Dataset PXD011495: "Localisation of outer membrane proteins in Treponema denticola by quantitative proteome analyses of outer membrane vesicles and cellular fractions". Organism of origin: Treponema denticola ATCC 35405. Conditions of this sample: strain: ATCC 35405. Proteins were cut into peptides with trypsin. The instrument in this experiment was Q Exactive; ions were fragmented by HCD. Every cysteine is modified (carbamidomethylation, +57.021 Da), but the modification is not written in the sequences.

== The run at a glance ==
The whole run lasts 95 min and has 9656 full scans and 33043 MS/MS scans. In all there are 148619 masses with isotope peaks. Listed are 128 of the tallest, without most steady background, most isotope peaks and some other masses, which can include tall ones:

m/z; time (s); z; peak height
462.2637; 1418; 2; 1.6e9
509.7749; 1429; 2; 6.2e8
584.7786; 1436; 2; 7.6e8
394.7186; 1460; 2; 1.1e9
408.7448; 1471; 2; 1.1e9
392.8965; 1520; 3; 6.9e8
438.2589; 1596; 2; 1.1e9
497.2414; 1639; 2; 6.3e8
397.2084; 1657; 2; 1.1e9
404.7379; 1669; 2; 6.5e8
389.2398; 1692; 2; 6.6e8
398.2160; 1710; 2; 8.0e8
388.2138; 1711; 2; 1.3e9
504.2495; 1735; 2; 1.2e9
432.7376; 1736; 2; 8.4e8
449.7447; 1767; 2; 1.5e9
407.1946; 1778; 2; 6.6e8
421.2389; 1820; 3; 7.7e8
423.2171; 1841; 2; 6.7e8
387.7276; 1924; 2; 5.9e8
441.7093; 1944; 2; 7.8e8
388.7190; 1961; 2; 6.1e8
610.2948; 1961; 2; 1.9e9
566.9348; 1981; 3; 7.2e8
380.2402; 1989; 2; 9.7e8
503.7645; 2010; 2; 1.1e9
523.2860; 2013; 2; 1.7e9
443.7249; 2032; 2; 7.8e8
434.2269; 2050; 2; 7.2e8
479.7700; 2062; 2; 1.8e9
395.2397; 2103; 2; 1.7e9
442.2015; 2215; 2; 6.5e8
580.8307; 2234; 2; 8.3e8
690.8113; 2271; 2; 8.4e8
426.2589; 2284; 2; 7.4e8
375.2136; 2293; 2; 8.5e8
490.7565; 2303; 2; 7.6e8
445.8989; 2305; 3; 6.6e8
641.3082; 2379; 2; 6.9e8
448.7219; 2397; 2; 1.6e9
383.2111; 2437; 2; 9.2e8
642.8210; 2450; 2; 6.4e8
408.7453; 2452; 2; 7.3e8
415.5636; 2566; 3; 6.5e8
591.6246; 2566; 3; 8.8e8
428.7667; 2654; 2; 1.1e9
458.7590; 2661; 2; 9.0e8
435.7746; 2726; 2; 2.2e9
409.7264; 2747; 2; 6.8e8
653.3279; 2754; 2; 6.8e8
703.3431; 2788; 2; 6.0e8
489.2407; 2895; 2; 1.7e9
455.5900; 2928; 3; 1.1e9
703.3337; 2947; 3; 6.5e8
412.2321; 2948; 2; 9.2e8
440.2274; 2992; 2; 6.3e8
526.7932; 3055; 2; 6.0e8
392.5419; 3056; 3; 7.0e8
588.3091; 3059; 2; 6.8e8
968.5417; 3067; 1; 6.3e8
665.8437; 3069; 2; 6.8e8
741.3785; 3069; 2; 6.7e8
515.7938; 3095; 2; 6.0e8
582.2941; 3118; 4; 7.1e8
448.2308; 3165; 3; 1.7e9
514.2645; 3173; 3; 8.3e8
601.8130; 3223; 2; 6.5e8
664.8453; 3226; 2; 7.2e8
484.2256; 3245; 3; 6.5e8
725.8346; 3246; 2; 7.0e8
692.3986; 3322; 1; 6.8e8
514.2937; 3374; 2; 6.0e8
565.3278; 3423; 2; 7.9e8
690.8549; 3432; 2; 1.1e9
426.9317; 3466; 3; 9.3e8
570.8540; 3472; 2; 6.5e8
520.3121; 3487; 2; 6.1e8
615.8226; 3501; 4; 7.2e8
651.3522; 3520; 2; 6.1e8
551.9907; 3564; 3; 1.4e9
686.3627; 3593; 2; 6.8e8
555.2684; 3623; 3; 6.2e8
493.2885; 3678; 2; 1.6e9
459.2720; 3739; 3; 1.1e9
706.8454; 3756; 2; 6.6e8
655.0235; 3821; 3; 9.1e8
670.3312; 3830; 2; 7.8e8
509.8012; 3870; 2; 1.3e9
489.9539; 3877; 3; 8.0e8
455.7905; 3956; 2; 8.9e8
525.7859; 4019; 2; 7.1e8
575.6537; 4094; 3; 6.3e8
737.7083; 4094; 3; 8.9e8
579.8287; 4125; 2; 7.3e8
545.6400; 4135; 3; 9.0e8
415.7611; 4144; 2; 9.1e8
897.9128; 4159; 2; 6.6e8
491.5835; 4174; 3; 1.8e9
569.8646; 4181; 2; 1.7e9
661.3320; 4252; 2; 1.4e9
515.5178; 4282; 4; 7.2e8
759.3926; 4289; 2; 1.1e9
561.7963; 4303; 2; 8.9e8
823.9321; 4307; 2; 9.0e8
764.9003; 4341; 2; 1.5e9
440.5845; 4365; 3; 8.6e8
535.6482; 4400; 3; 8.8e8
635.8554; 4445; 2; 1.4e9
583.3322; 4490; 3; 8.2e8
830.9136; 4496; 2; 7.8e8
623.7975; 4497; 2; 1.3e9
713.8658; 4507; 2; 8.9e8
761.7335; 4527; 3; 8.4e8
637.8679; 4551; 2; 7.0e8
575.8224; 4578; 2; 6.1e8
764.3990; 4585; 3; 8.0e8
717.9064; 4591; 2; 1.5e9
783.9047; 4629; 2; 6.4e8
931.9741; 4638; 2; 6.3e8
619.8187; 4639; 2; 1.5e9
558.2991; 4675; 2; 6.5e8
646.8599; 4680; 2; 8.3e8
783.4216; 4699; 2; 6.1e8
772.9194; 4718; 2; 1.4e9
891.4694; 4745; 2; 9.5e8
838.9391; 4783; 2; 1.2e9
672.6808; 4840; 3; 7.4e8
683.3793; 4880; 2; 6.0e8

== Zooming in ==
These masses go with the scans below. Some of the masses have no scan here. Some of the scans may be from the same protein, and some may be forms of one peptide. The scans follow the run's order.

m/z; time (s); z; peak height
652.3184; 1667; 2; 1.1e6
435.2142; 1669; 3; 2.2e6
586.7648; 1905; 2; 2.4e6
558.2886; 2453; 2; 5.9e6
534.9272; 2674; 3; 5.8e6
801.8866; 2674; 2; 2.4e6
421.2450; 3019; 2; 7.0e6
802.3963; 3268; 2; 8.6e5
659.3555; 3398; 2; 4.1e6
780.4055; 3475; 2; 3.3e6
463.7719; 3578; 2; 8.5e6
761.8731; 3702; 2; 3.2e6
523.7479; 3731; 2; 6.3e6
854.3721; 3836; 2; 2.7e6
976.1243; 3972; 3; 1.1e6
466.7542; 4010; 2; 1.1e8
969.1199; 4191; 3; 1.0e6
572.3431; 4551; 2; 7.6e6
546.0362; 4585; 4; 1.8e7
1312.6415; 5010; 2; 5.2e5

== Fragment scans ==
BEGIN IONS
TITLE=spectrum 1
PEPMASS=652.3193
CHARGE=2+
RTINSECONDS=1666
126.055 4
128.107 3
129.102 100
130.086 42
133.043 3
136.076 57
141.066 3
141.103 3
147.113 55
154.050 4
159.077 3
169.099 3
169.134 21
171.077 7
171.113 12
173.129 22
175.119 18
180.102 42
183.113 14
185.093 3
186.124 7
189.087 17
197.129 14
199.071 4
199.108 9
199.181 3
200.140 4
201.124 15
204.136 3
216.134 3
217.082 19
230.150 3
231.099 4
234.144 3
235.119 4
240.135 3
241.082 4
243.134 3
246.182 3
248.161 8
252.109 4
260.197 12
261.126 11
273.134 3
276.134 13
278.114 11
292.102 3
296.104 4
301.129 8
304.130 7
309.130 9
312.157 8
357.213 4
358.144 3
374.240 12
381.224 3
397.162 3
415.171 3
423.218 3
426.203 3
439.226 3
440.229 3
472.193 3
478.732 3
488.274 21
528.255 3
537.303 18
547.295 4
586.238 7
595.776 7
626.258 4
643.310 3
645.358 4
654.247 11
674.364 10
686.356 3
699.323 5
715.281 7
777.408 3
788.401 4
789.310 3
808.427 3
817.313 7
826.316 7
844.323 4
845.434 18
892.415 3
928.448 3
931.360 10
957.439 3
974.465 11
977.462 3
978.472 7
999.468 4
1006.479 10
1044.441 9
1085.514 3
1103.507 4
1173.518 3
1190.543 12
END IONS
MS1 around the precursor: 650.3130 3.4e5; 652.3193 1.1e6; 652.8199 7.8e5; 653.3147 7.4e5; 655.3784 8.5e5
Rank 1: ISEEGNHYNIK, almost certain
Fragment matches: y1 (147.113), y2 (260.197), y3 (374.240), y4 (537.303), y5 (674.364), y6 (788.401), y7 (845.434), y7++ (423.218), y8 (974.465), y9 (1103.507), y10 (1190.543), y10++ (595.776), b2 (201.124), b9 (1044.441), y1-H2O (129.102), y1-NH3 (130.086), y3-NH3 (357.213), y8-NH3 (957.439), y8-H2O++ (478.732), y9-H2O (1085.514), y10-NH3 (1173.518), b2-H2O (183.113), b3-H2O (312.157), a2 (173.129), p-H2O++ (643.310), int(GNH) (309.130), int(NHY) (415.171), int(GNHY) (472.193), int(HYNI) (528.255), imm Y (136.076)

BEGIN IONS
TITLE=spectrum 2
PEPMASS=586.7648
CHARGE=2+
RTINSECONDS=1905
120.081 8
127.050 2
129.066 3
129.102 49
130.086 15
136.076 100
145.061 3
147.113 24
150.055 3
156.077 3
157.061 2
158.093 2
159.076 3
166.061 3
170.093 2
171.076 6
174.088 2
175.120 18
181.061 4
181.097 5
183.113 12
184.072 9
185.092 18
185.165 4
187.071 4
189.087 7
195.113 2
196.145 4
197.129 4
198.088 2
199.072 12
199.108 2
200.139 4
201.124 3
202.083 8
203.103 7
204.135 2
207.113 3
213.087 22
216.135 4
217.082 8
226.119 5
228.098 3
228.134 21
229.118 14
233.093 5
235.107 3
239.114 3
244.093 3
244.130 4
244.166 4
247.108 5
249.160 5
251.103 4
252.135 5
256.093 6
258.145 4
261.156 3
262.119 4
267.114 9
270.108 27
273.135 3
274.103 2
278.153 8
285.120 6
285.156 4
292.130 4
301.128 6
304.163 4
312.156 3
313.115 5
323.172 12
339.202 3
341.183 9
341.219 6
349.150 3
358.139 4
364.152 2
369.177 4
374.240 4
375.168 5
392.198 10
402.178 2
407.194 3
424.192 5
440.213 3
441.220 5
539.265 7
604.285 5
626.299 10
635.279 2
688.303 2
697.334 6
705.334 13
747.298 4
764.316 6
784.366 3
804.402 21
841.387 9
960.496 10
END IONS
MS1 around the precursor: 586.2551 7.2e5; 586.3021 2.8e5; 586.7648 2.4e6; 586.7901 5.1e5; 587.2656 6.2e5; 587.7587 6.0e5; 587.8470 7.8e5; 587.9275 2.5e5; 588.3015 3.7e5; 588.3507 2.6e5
Rank 1: GGSEGSASFNMK isolated at M+1, highly likely
Fragment matches: y1 (147.113), y2 (278.153), y3 (392.198), y4 (539.265), y5 (626.299), y6 (697.334), y7 (784.366), y8 (841.387), b3 (202.083), y1-H2O (129.102), y1-NH3 (130.086), y3-NH3 (375.168), b3-H2O (184.072), b4-H2O (313.115), a3 (174.088), imm F (120.081)

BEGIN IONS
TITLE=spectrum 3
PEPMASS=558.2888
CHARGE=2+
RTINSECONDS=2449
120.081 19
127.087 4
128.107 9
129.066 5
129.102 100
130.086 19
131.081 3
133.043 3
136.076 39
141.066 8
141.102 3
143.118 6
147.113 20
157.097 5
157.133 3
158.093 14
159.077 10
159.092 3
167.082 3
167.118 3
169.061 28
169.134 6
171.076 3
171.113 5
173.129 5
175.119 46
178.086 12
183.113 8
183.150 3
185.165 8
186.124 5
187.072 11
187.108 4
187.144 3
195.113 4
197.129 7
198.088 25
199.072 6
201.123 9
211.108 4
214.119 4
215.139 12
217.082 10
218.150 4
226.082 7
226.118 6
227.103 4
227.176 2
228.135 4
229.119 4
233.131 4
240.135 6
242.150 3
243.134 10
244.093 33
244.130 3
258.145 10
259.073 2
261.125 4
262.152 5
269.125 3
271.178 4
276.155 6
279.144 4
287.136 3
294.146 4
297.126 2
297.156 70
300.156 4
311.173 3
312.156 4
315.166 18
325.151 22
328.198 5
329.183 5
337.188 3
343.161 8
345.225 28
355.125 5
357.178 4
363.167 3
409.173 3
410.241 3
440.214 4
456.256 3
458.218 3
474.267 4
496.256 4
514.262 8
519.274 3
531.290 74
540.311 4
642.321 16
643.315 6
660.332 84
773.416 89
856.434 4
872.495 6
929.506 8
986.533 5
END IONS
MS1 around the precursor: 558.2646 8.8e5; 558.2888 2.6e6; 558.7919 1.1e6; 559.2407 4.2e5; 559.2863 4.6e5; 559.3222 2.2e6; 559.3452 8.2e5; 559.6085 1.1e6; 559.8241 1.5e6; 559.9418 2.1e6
Rank 1: EGGVIEGEGIR, almost certain
Fragment matches: y1 (175.119), y3 (345.225), y4 (474.267), y5 (531.290), y6 (660.332), y7 (773.416), y9 (929.506), y10 (986.533), b2 (187.072), b3 (244.093), b4 (343.161), y1-NH3 (158.093), y2-NH3 (271.178), y3-NH3 (328.198), y4-H2O (456.256), y5-NH3 (514.262), b2-H2O (169.061), b3-H2O (226.082), b4-H2O (325.151), a2 (159.077), a4 (315.166), int(GV-CO) (129.102), int(GI-CO) (143.118), int(GV) (157.097), int(GI) (171.113), int(GGV) (214.119), int(IE-CO) (215.139), int(IE) (243.134), int(IEG) (300.156), int(GEGI) (357.178)

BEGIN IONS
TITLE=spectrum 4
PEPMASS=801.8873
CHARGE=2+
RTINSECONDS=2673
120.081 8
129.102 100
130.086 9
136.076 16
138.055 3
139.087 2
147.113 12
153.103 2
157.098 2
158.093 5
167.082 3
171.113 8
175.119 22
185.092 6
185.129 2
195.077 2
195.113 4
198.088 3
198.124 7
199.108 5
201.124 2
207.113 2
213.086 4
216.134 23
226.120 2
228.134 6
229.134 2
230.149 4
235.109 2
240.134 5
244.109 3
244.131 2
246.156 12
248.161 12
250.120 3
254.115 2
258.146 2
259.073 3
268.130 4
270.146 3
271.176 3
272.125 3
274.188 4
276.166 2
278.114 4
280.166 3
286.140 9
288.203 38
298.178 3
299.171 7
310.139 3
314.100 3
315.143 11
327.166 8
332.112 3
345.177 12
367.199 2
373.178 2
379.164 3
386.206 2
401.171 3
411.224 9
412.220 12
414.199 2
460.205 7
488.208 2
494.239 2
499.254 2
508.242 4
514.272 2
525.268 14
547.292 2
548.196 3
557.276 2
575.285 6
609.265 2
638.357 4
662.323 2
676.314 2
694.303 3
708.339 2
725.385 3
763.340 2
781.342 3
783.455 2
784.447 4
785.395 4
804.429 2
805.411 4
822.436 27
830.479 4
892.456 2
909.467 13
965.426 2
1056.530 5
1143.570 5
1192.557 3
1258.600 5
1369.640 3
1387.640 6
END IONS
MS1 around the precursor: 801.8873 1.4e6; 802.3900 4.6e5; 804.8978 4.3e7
Rank 1: SKEDSFSPSLNYTK, almost certain
Fragment matches: y1 (147.113), y2 (248.161), y3 (411.224), y4 (525.268), y5 (638.357), y6 (725.385), y7 (822.436), y8 (909.467), y9 (1056.530), y10 (1143.570), y11 (1258.600), y12 (1387.640), b2 (216.134), b3 (345.177), b4 (460.205), b6 (694.303), b7 (781.342), b9 (965.426), b11 (1192.557), y1-H2O (129.102), y1-NH3 (130.086), y2-H2O (230.149), y4-NH3 (508.242), y7-H2O (804.429), y7-NH3 (805.411), y12-H2O (1369.640), b2-H2O (198.124), b2-NH3 (199.108), b3-H2O (327.166), int(SPS-H2O) (254.115), int(SPS) (272.125), int(PSL-H2O) (280.166), int(PSL) (298.178), int(NYT) (379.164), int(PSLN) (412.220), int(PSLNY) (575.285), imm F (120.081), imm Y (136.076)

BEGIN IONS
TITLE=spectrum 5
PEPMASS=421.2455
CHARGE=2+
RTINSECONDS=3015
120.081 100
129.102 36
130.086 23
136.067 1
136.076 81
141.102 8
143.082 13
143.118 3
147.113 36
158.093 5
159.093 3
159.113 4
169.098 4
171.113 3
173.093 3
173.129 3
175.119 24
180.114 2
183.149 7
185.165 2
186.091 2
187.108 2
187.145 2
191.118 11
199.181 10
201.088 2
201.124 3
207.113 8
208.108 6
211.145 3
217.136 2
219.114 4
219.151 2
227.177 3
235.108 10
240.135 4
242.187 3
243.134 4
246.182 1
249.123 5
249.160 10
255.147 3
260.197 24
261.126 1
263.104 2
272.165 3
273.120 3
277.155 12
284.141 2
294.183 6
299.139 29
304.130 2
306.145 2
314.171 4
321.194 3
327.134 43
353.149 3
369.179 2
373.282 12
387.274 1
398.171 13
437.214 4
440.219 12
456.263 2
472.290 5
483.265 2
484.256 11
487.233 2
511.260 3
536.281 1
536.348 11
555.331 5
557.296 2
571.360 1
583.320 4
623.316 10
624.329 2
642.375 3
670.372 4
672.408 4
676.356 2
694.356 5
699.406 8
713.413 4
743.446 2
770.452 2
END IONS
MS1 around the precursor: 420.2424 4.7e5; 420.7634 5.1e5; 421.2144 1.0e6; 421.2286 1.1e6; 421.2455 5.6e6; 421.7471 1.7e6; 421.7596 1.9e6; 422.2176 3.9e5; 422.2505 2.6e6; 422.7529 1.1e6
Rank 1: AAYYLIK, almost certain
Fragment matches: y1 (147.113), y2 (260.197), y3 (373.282), y4 (536.348), y5 (699.406), y6 (770.452), b2 (143.082), b3 (306.145), y1-H2O (129.102), y1-NH3 (130.086), y2-H2O (242.187), int(AYY) (398.171), int(YYL) (440.219), int(AYYL) (511.260), imm Y (136.076)

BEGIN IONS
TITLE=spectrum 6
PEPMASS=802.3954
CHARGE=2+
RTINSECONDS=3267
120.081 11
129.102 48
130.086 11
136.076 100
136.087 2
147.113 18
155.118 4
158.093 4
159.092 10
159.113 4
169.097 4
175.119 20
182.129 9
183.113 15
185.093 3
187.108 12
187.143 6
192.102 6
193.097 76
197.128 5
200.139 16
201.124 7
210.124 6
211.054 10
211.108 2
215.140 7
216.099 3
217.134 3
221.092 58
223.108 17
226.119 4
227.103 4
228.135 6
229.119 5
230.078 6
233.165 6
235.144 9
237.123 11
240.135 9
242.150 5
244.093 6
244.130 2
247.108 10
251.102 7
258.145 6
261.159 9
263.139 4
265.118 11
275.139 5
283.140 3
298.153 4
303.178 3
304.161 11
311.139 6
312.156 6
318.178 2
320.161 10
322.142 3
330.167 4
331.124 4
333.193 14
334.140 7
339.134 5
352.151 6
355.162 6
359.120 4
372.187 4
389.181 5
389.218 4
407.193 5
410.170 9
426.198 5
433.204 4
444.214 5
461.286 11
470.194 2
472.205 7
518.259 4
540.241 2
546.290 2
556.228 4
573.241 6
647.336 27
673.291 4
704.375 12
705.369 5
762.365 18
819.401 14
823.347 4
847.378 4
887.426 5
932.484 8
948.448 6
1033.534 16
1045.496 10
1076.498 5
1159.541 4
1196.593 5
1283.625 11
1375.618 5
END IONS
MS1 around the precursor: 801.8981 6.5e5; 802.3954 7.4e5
Rank 1: GYVSYTLDNEKWK isolated at M+1, almost certain
Fragment matches: y1 (147.113), y2 (333.193), y3 (461.286), y5 (704.375), y6 (819.401), y7 (932.484), y8 (1033.534), y9 (1196.593), y10 (1283.625), b2 (221.092), b3 (320.161), b4 (407.193), y1-H2O (129.102), y1-NH3 (130.086), b4-H2O (389.181), a2 (193.097), int(VS-CO) (159.113), int(VS-H2O) (169.097), int(VS) (187.108), int(TL-CO) (187.143), int(TL-H2O) (197.128), int(LD-CO) (201.124), int(TL) (215.140), int(NE-CO) (216.099), int(SY-CO) (223.108), int(LD) (229.119), int(DN) (230.078), int(YV-CO) (235.144), int(YT-CO) (237.123), int(EK-H2O) (240.135), int(NE) (244.093), int(YT-H2O) (247.108), int(SY) (251.102), int(EK) (258.145), int(YV) (263.139), int(YT) (265.118), int(TLD-H2O) (312.156), int(TLD) (330.167), int(SYT-H2O) (334.140), int(SYT) (352.151), int(DNE) (359.120), int(NEK) (372.187), int(LDNE) (472.205), imm Y (136.076), imm W (159.092)

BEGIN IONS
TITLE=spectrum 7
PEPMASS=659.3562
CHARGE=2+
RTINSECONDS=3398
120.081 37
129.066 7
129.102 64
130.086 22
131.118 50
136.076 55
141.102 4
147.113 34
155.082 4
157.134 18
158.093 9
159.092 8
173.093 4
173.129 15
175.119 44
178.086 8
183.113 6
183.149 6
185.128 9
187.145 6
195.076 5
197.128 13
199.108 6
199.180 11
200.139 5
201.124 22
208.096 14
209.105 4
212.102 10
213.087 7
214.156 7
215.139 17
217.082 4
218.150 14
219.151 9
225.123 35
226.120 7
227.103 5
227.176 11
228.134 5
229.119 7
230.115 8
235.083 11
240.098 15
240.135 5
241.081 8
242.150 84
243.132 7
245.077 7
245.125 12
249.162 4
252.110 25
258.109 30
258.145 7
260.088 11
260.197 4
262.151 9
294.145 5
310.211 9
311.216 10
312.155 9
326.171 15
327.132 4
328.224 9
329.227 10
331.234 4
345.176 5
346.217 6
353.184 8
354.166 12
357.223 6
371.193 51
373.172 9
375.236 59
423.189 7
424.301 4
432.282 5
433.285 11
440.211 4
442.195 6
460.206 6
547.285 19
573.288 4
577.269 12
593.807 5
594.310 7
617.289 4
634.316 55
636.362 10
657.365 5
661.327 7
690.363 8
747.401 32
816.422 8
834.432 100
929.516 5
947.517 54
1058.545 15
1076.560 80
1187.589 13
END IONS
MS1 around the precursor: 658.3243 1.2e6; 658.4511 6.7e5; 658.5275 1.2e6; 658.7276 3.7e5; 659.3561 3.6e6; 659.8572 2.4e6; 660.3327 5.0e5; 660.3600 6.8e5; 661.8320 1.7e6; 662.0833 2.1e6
Rank 1: IQEISISGDISR, almost certain
Fragment matches: y1 (175.119), y2 (262.151), y3 (375.236), y5 (547.285), y6 (634.316), y7 (747.401), y8 (834.432), y9 (947.517), y10 (1076.560), b2 (242.150), b3 (371.193), y1-NH3 (158.093), y2-NH3 (245.125), y3-H2O (357.223), y6-NH3 (617.289), y8-H2O (816.422), y10-H2O (1058.545), y11-NH3 (1187.589), y11-H2O++ (593.807), b2-NH3 (225.123), b3-H2O (353.184), b3-NH3 (354.166), a2 (214.156), int(IS-CO) (173.129), int(IS-H2O) (183.113), int(IS) (201.124), int(EI-CO) (215.139), int(DI) (229.119), int(QE-CO) (230.115), int(QE-H2O) (240.098), int(ISG-H2O) (240.135), int(EI) (243.132), int(QE) (258.109), int(ISG) (258.145), int(SGD) (260.088), int(SISG) (345.176), int(ISGD) (373.172), y11-H2O++ isotope (594.310)

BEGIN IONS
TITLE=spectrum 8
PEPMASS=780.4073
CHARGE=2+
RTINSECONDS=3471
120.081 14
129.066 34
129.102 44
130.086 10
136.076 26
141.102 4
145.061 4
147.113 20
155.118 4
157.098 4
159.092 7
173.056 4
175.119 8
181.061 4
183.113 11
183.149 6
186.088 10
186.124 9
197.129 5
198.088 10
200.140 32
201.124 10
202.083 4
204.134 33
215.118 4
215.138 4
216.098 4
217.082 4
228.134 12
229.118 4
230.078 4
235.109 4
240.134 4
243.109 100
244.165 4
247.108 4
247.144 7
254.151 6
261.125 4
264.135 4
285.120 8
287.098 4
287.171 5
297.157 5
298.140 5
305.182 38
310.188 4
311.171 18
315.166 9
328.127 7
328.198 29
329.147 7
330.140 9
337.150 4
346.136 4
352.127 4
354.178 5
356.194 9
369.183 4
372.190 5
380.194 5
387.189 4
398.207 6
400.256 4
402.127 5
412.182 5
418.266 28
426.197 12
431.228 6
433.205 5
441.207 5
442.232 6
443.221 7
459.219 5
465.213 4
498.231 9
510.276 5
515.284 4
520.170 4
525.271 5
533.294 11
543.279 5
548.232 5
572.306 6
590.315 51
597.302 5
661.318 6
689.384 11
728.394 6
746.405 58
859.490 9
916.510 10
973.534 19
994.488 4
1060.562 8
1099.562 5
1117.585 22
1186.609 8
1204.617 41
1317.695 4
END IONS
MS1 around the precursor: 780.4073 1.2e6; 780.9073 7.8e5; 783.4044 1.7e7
Rank 1: GANISGSGGIGVGDLTGK, almost certain
Fragment matches: y1 (147.113), y2 (204.134), y3 (305.182), y4 (418.266), y5 (533.294), y6 (590.315), y7 (689.384), y8 (746.405), y9 (859.490), y10 (916.510), y11 (973.534), y12 (1060.562), y13 (1117.585), y14 (1204.617), y15 (1317.695), b2 (129.066), b3 (243.109), b4 (356.194), b5 (443.221), y1-H2O (129.102), y1-NH3 (130.086), y2-H2O (186.124), y3-H2O (287.171), y4-H2O (400.256), y5-H2O (515.284), y6-H2O (572.306), y8-H2O (728.394), y14-H2O (1186.609), b5-NH3 (426.197), a4 (328.198), int(SG) (145.061), int(GV) (157.098), int(GD) (173.056), int(IS-H2O) (183.113), int(AN) (186.088), int(LT-H2O) (197.129), int(NI-CO) (200.140), int(IS) (201.124), int(GSG) (202.083), int(LT) (215.138), int(NI) (228.134), int(DL) (229.118), int(NIS-H2O) (297.157), int(NIS) (315.166), int(GVGD) (329.147), int(NISG) (372.190), int(GDLT) (387.189)

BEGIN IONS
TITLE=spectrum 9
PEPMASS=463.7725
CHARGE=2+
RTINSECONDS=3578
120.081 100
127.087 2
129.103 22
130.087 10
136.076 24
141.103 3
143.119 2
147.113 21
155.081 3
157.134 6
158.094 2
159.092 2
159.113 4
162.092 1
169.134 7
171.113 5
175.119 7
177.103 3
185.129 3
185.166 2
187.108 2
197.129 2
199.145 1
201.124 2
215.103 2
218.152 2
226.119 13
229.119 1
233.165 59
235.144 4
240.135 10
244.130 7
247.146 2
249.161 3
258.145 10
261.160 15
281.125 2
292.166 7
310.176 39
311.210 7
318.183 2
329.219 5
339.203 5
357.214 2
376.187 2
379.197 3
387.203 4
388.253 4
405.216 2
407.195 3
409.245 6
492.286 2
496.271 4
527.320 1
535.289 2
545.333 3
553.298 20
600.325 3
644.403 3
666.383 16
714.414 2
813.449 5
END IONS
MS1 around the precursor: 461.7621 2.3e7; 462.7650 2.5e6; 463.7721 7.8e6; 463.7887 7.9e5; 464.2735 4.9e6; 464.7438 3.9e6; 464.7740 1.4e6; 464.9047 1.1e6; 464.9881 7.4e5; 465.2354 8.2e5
Rank 1: LFIGSVYK, almost certain
Fragment matches: y1 (147.113), y2 (310.176), y3 (409.245), y5 (553.298), y6 (666.383), y7 (813.449), b2 (261.160), y1-H2O (129.103), y1-NH3 (130.087), y2-H2O (292.166), y5-H2O (535.289), a2 (233.165), int(IG-CO) (143.119), int(SV-CO) (159.113), int(IG) (171.113), int(SV) (187.108), int(GSV-H2O) (226.119), int(IGS-H2O) (240.135), int(GSV) (244.130), int(IGS) (258.145), int(FIG) (318.183), int(IGSV) (357.214), int(FIGS) (405.216), int(GSVY) (407.195), imm F (120.081), imm Y (136.076)

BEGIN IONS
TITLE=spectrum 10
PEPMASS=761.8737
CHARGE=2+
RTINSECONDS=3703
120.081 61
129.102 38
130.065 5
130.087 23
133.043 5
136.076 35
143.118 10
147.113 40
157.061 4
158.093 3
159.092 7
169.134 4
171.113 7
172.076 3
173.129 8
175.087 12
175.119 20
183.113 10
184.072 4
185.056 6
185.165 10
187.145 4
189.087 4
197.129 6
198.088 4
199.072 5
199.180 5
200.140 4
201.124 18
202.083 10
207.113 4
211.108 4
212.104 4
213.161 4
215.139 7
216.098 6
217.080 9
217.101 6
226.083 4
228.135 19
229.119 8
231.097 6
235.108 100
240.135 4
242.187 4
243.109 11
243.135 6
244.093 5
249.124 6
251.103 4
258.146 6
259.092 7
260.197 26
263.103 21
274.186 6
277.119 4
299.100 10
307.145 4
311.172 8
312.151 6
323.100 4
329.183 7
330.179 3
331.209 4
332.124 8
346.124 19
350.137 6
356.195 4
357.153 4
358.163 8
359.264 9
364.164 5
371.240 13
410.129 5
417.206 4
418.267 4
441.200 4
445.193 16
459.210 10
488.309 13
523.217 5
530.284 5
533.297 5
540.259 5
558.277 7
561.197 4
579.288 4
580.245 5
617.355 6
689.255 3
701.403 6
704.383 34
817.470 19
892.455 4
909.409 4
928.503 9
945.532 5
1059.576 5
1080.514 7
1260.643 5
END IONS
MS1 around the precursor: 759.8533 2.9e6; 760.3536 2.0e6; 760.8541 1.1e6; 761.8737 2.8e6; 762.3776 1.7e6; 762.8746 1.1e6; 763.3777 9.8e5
Rank 1: DFSNNQLSEEVIK, almost certain
Fragment matches: y1 (147.113), y2 (260.197), y3 (359.264), y4 (488.309), y5 (617.355), y6 (704.383), y7 (817.470), y8 (945.532), y9 (1059.576), y9++ (530.284), y11 (1260.643), b2 (263.103), b3 (350.137), y1-H2O (129.102), y1-NH3 (130.087), y2-H2O (242.187), y8-NH3 (928.503), b3-H2O (332.124), b5-NH3 (561.197), b6-NH3 (689.255), a2 (235.108), int(LS-CO) (173.129), int(LS-H2O) (183.113), int(SN-H2O) (184.072), int(VI-CO) (185.165), int(SE-CO) (189.087), int(SE-H2O) (199.072), int(LS) (201.124), int(SN) (202.083), int(EV-H2O) (211.108), int(VI) (213.161), int(SE) (217.080), int(EV) (229.119), int(EE-CO) (231.097), int(NQ) (243.109), int(EE) (259.092), int(QLS-H2O) (311.172), int(QLS) (329.183), int(SEE) (346.124), int(NQL) (356.195), int(NNQ) (357.153), int(EEV) (358.163), int(SEEV) (445.193), int(LSEE) (459.210), imm F (120.081)

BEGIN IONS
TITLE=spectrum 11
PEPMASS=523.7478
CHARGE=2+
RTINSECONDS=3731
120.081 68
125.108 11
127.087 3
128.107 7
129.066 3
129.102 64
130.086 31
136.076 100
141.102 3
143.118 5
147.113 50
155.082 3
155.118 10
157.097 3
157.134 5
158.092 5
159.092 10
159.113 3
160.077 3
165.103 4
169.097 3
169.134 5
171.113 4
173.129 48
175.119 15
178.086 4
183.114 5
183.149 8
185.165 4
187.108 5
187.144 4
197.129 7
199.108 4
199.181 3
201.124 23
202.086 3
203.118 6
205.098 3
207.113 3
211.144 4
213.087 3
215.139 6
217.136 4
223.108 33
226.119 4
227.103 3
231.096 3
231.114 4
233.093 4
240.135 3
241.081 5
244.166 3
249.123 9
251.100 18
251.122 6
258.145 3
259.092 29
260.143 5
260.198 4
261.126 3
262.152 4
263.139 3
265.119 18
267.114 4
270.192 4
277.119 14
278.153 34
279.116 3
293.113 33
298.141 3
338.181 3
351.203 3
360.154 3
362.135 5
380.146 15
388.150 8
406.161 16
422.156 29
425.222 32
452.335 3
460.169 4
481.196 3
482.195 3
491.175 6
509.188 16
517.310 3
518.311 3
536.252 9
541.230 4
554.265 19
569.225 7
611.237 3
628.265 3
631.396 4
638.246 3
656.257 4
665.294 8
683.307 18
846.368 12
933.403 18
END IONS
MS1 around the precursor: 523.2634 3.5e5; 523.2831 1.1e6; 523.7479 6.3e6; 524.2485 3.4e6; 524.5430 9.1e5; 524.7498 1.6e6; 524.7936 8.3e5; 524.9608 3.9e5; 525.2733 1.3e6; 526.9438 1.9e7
Rank 1: LSYEEFMK, almost certain
Fragment matches: y1 (147.113), y2 (278.153), y3 (425.222), y4 (554.265), y5 (683.307), y6 (846.368), y7 (933.403), b2 (201.124), y1-H2O (129.102), y1-NH3 (130.086), y2-H2O (260.143), y2-NH3 (261.126), y4-H2O (536.252), y5-H2O (665.294), b2-H2O (183.114), a2 (173.129), int(EE-CO) (231.096), int(EE-H2O) (241.081), int(EF-CO) (249.123), int(FM-CO) (251.122), int(EE) (259.092), int(YE-CO) (265.119), int(EF) (277.119), int(FM) (279.116), int(YE) (293.113), int(SYE-H2O) (362.135), int(SYE) (380.146), int(EEF-H2O) (388.150), int(EEF) (406.161), int(YEE) (422.156), int(SYEE) (509.188), int(YEEF) (569.225), imm F (120.081), imm Y (136.076)

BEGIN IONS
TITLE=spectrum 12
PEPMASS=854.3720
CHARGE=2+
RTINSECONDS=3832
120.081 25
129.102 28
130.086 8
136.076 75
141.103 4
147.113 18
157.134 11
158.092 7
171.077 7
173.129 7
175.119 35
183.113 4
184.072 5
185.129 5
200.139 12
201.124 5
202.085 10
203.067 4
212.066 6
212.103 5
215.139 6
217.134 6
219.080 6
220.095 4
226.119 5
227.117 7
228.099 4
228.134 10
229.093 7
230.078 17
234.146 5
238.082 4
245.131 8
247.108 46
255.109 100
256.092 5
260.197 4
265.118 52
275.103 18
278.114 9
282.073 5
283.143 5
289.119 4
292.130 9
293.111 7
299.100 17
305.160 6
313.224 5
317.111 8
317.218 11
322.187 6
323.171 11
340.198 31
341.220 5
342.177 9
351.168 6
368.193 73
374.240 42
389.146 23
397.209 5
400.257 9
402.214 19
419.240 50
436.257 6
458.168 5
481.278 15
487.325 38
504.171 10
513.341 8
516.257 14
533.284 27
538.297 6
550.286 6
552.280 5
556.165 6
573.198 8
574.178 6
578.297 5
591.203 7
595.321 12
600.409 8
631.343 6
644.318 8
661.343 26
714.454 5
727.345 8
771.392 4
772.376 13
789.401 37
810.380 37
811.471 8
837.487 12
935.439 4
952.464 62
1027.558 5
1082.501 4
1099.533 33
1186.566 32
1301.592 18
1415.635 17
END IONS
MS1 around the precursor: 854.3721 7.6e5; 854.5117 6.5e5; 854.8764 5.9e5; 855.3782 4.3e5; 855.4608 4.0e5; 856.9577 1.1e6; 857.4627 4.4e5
Rank 1: EYNDSFYQQNPFR, almost certain
Fragment matches: y1 (175.119), y2 (322.187), y3 (419.240), y4 (533.284), y5 (661.343), y6 (789.401), y7 (952.464), y8 (1099.533), y9 (1186.566), y10 (1301.592), y11 (1415.635), b2 (293.111), y1-NH3 (158.092), y2-NH3 (305.160), y3-NH3 (402.214), y4-NH3 (516.257), y5-NH3 (644.318), y6-NH3 (772.376), y7-NH3 (935.439), y8-NH3 (1082.501), b2-H2O (275.103), b3-H2O (389.146), b4-H2O (504.171), b5-H2O (591.203), a2 (265.118), int(DS) (203.067), int(NP) (212.103), int(ND) (230.078), int(YN) (278.114), int(YQ) (292.130), int(NDS-H2O) (299.100), int(NDS) (317.111), imm F (120.081), imm Y (136.076)

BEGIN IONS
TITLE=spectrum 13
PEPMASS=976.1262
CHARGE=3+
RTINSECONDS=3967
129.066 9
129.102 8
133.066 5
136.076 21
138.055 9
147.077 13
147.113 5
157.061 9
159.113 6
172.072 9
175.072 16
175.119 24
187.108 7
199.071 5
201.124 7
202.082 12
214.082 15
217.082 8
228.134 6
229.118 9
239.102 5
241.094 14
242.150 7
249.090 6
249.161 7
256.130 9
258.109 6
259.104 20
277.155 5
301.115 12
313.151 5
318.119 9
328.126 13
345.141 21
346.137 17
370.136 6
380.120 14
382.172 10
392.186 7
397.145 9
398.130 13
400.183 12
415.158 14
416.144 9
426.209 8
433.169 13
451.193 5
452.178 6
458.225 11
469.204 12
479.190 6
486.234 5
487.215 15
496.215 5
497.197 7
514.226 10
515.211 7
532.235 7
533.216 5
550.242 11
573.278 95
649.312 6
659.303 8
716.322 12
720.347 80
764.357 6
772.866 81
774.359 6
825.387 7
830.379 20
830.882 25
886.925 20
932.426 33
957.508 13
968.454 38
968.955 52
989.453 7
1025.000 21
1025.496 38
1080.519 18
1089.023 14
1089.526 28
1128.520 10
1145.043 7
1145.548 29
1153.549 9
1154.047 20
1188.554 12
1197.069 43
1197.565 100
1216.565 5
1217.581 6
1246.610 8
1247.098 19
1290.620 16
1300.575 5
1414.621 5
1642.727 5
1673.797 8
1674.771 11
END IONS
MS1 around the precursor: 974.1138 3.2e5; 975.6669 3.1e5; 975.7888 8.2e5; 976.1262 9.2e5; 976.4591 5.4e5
Rank 1: SSGNSVSEQLYLDINGDGRPDAVSQCR isolated at M+2, almost certain
Fragment matches: y1 (175.119), y4 (550.242), y5 (649.312), y6 (720.347), y8 (932.426), y10 (1145.548), y10++ (573.278), y12++ (659.303), y13++ (716.322), y14++ (772.866), y15++ (830.379), y16++ (886.925), y17++ (968.454), y18++ (1025.000), y19++ (1089.023), y20++ (1153.549), y21++ (1197.069), b2 (175.072), b4 (346.137), b5 (433.169), b6 (532.235), b10 (989.453), y4-NH3 (533.216), y10-NH3 (1128.520), y12-NH3 (1300.575), y13-NH3 (1414.621), y14-NH3++ (764.357), y15-NH3 (1642.727), y19-NH3++ (1080.519), y20-NH3++ (1145.043), y21-NH3++ (1188.554), b2-H2O (157.061), b3-H2O (214.082), b4-H2O (328.126), b5-H2O (415.158), b5-NH3 (416.144), b6-H2O (514.226), b6-NH3 (515.211), a2 (147.077), int(SV-CO) (159.113), int(GN) (172.072), int(SV) (187.108), int(SE-H2O) (199.071), int(LD-CO) (201.124), int(NS) (202.082), int(SE) (217.082), int(IN) (228.134), int(LD) (229.118), int(SGN-H2O) (241.094), int(QL) (242.150), int(LY-CO) (249.161), int(EQ) (258.109), int(SGN) (259.104), int(LY) (277.155), int(SEQ) (345.141), int(DING) (400.183), int(DGRP) (426.209), int(SEQL) (458.225), imm Y (136.076), y15++ isotope (830.882), y17++ isotope (968.955), y18++ isotope (1025.496), y19++ isotope (1089.526), y20++ isotope (1154.047), y21++ isotope (1197.565)

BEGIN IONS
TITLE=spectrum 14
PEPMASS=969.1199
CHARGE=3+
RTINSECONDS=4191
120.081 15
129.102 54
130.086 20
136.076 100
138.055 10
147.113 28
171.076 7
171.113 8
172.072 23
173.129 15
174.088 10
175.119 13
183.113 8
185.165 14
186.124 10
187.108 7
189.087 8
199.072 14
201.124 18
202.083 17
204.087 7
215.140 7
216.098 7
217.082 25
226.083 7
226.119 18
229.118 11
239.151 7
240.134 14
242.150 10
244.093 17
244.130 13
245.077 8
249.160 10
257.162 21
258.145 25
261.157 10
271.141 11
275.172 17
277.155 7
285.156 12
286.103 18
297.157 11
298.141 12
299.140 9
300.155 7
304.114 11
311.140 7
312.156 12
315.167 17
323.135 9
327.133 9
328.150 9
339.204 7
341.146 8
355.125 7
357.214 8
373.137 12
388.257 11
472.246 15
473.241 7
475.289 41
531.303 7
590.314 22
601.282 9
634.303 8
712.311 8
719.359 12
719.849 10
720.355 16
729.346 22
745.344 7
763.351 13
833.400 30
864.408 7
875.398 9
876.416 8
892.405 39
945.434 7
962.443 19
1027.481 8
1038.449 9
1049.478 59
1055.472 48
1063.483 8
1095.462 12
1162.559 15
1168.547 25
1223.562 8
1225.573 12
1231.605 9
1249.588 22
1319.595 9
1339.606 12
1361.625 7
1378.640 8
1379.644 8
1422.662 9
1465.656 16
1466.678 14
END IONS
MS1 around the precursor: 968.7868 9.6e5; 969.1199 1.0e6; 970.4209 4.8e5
Rank 1: KDIDEQYYIGNVSESLSENEDSLQK isolated at M+2, almost certain
Fragment matches: y1 (147.113), y2 (275.172), y3 (388.257), y4 (475.289), y5 (590.314), y6 (719.359), y7 (833.400), y8 (962.443), y9 (1049.478), y10 (1162.559), y11 (1249.588), y12 (1378.640), y13 (1465.656), b2 (244.130), b3 (357.214), b4 (472.246), b5 (601.282), b6 (729.346), b7 (892.405), b8 (1055.472), b9 (1168.547), b10 (1225.573), b11 (1339.606), b12++ (719.849), y1-H2O (129.102), y1-NH3 (130.086), y2-H2O (257.162), y2-NH3 (258.145), b2-H2O (226.119), b3-H2O (339.204), b6-NH3 (712.311), b8-NH3 (1038.449), a7 (864.408), a8 (1027.481), int(IG) (171.113), int(GN) (172.072), int(SL-CO) (173.129), int(SL-H2O) (183.113), int(VS) (187.108), int(SE-CO) (189.087), int(SE-H2O) (199.072), int(SL) (201.124), int(EN-CO) (216.098), int(SE) (217.082), int(EN-H2O) (226.083), int(DI) (229.118), int(LQ) (242.150), int(EN) (244.093), int(DE) (245.077), int(YI-CO) (249.160), int(GNV) (271.141), int(YI) (277.155), int(IGN) (285.156), int(SES-H2O) (286.103), int(YY-CO) (299.140), int(SES) (304.114), int(YY) (327.133), int(DEQ-H2O) (355.125), int(DEQ) (373.137), imm Y (136.076), b12++ isotope (720.355), y12 isotope (1379.644)

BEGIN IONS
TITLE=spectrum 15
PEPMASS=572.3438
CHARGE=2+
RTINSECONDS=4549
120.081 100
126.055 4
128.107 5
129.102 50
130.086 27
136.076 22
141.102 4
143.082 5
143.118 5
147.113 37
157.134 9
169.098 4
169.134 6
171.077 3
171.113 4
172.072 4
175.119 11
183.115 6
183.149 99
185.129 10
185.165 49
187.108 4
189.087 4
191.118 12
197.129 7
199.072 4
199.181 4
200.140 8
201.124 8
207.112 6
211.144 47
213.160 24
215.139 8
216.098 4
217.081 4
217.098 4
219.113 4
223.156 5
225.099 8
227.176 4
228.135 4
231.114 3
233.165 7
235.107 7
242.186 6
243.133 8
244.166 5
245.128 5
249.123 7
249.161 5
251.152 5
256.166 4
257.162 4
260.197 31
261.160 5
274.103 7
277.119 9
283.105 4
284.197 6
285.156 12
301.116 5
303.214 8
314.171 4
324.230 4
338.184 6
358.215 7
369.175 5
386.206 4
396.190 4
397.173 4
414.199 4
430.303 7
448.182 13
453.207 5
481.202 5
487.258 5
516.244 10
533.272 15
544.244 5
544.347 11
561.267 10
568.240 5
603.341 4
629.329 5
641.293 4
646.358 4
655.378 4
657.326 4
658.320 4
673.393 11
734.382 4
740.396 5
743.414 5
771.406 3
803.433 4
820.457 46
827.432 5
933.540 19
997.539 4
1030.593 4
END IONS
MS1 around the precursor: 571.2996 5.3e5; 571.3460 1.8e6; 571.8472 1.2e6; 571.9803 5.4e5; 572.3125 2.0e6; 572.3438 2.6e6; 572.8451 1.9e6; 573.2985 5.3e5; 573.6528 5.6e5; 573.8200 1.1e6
Rank 1: LPIFENGILK, almost certain
Fragment matches: y1 (147.113), y2 (260.197), y4 (430.303), y5 (544.347), y6 (673.393), y7 (820.457), y8 (933.540), y9 (1030.593), b2 (211.144), b3 (324.230), b7 (771.406), y1-H2O (129.102), y1-NH3 (130.086), y2-H2O (242.186), y6-H2O (655.378), y7-NH3 (803.433), a2 (183.149), a7 (743.414), int(GI-CO) (143.118), int(GI) (171.113), int(NG) (172.072), int(IL-CO) (199.181), int(IL) (227.176), int(IF-CO) (233.165), int(FE-CO) (249.123), int(IF) (261.160), int(FE) (277.119), int(ENG-H2O) (283.105), int(GIL) (284.197), int(NGI) (285.156), int(ENG) (301.116), int(PIF) (358.215), int(ENGI) (414.199), int(FENG) (448.182), int(PIFE) (487.258), int(PIFENG) (658.320), imm F (120.081)

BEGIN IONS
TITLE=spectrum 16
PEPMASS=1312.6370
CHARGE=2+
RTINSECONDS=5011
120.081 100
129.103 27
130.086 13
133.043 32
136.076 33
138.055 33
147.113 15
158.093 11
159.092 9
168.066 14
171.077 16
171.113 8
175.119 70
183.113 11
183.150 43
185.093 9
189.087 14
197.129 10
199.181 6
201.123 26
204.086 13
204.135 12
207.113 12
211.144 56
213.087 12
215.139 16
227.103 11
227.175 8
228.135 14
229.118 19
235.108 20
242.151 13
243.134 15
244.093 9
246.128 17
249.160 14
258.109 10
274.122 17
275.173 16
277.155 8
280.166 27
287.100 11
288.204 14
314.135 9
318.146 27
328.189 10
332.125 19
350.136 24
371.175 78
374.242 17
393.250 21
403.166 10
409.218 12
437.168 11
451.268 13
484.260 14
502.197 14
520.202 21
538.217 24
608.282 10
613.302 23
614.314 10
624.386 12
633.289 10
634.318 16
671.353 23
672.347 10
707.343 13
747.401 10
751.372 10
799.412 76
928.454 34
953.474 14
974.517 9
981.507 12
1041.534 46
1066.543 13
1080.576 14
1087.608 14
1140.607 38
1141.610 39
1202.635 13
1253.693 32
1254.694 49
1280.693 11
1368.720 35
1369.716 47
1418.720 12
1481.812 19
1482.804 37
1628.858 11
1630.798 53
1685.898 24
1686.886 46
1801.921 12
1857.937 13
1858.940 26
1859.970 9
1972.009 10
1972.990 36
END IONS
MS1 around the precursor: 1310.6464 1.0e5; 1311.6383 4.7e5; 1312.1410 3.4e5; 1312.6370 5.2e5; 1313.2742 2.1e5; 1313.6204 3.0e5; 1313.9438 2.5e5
Rank 1: TSFSDIN[Deamidated]GDGFIDIVIEGAGYYLR isolated at M+1, highly likely
Fragment matches: y1 (175.119), y2 (288.204), y3 (451.268), y5 (671.353), y7 (799.412), y8 (928.454), y9 (1041.534), y10 (1140.607), y11 (1253.693), y12 (1368.720), y13 (1481.812), y14 (1628.858), y15 (1685.898), y17 (1857.937), y18 (1972.990), b2 (189.087), b5 (538.217), y1-NH3 (158.093), b2-H2O (171.077), b3-H2O (318.146), b5-H2O (520.202), b6-H2O (633.289), int(EGA) (258.109), int(DIV) (328.189), int(FSD-H2O) (332.125), int(FSD) (350.136), int(SFSD) (437.168), imm F (120.081), imm Y (136.076), y10 isotope (1141.610), y11 isotope (1254.694), y12 isotope (1369.716), y13 isotope (1482.804), y17 isotope (1858.940)

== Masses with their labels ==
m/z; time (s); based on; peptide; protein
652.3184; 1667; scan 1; ISEEGNHYNIK; YD repeat protein (Q73MF0)
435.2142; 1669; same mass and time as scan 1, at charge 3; ISEEGNHYNIK; YD repeat protein (Q73MF0)
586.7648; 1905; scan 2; GGSEGSASFNMK isolated at M+1; YD repeat protein (Q73MF0)
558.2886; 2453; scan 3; EGGVIEGEGIR; YD repeat protein (Q73MF0)
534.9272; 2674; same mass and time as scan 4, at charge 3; SKEDSFSPSLNYTK; YD repeat protein (Q73MF0)
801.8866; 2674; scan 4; SKEDSFSPSLNYTK; YD repeat protein (Q73MF0)
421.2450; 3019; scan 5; AAYYLIK; YD repeat protein (Q73MF0)
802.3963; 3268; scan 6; GYVSYTLDNEKWK isolated at M+1; YD repeat protein (Q73MF0)
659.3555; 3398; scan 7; IQEISISGDISR; YD repeat protein (Q73MF0)
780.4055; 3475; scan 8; GANISGSGGIGVGDLTGK; YD repeat protein (Q73MF0)
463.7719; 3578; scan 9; LFIGSVYK; YD repeat protein (Q73MF0)
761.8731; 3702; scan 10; DFSNNQLSEEVIK; YD repeat protein (Q73MF0)
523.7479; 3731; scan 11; LSYEEFMK; YD repeat protein (Q73MF0)
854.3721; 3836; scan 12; EYNDSFYQQNPFR; YD repeat protein (Q73MF0)
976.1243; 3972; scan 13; SSGNSVSEQLYLDINGDGRPDAVSQCR isolated at M+2; YD repeat protein (Q73MF0)
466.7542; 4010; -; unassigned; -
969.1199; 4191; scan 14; KDIDEQYYIGNVSESLSENEDSLQK isolated at M+2; YD repeat protein (Q73MF0)
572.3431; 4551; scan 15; LPIFENGILK; YD repeat protein (Q73MF0)
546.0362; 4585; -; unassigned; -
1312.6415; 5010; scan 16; TSFSDIN[Deamidated]GDGFIDIVIEGAGYYLR isolated at M+1; YD repeat protein (Q73MF0)

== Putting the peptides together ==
- Scans 1, 2, 3, 4, 5, 6, 7, 8, 9, 10, 11, 12, 13, 14, 15 and 16: 16 peptides of YD repeat protein (TDE_1558, Q73MF0). These scans cover residues 57-67, 213-224, 509-526, 540-566, 636-659, 690-702, 858-864, 1071-1078, 1085-1097, 1121-1139, 1252-1261, 1275-1287, 1424-1448, 1491-1504 and 1528-1539 of its 3320 residues.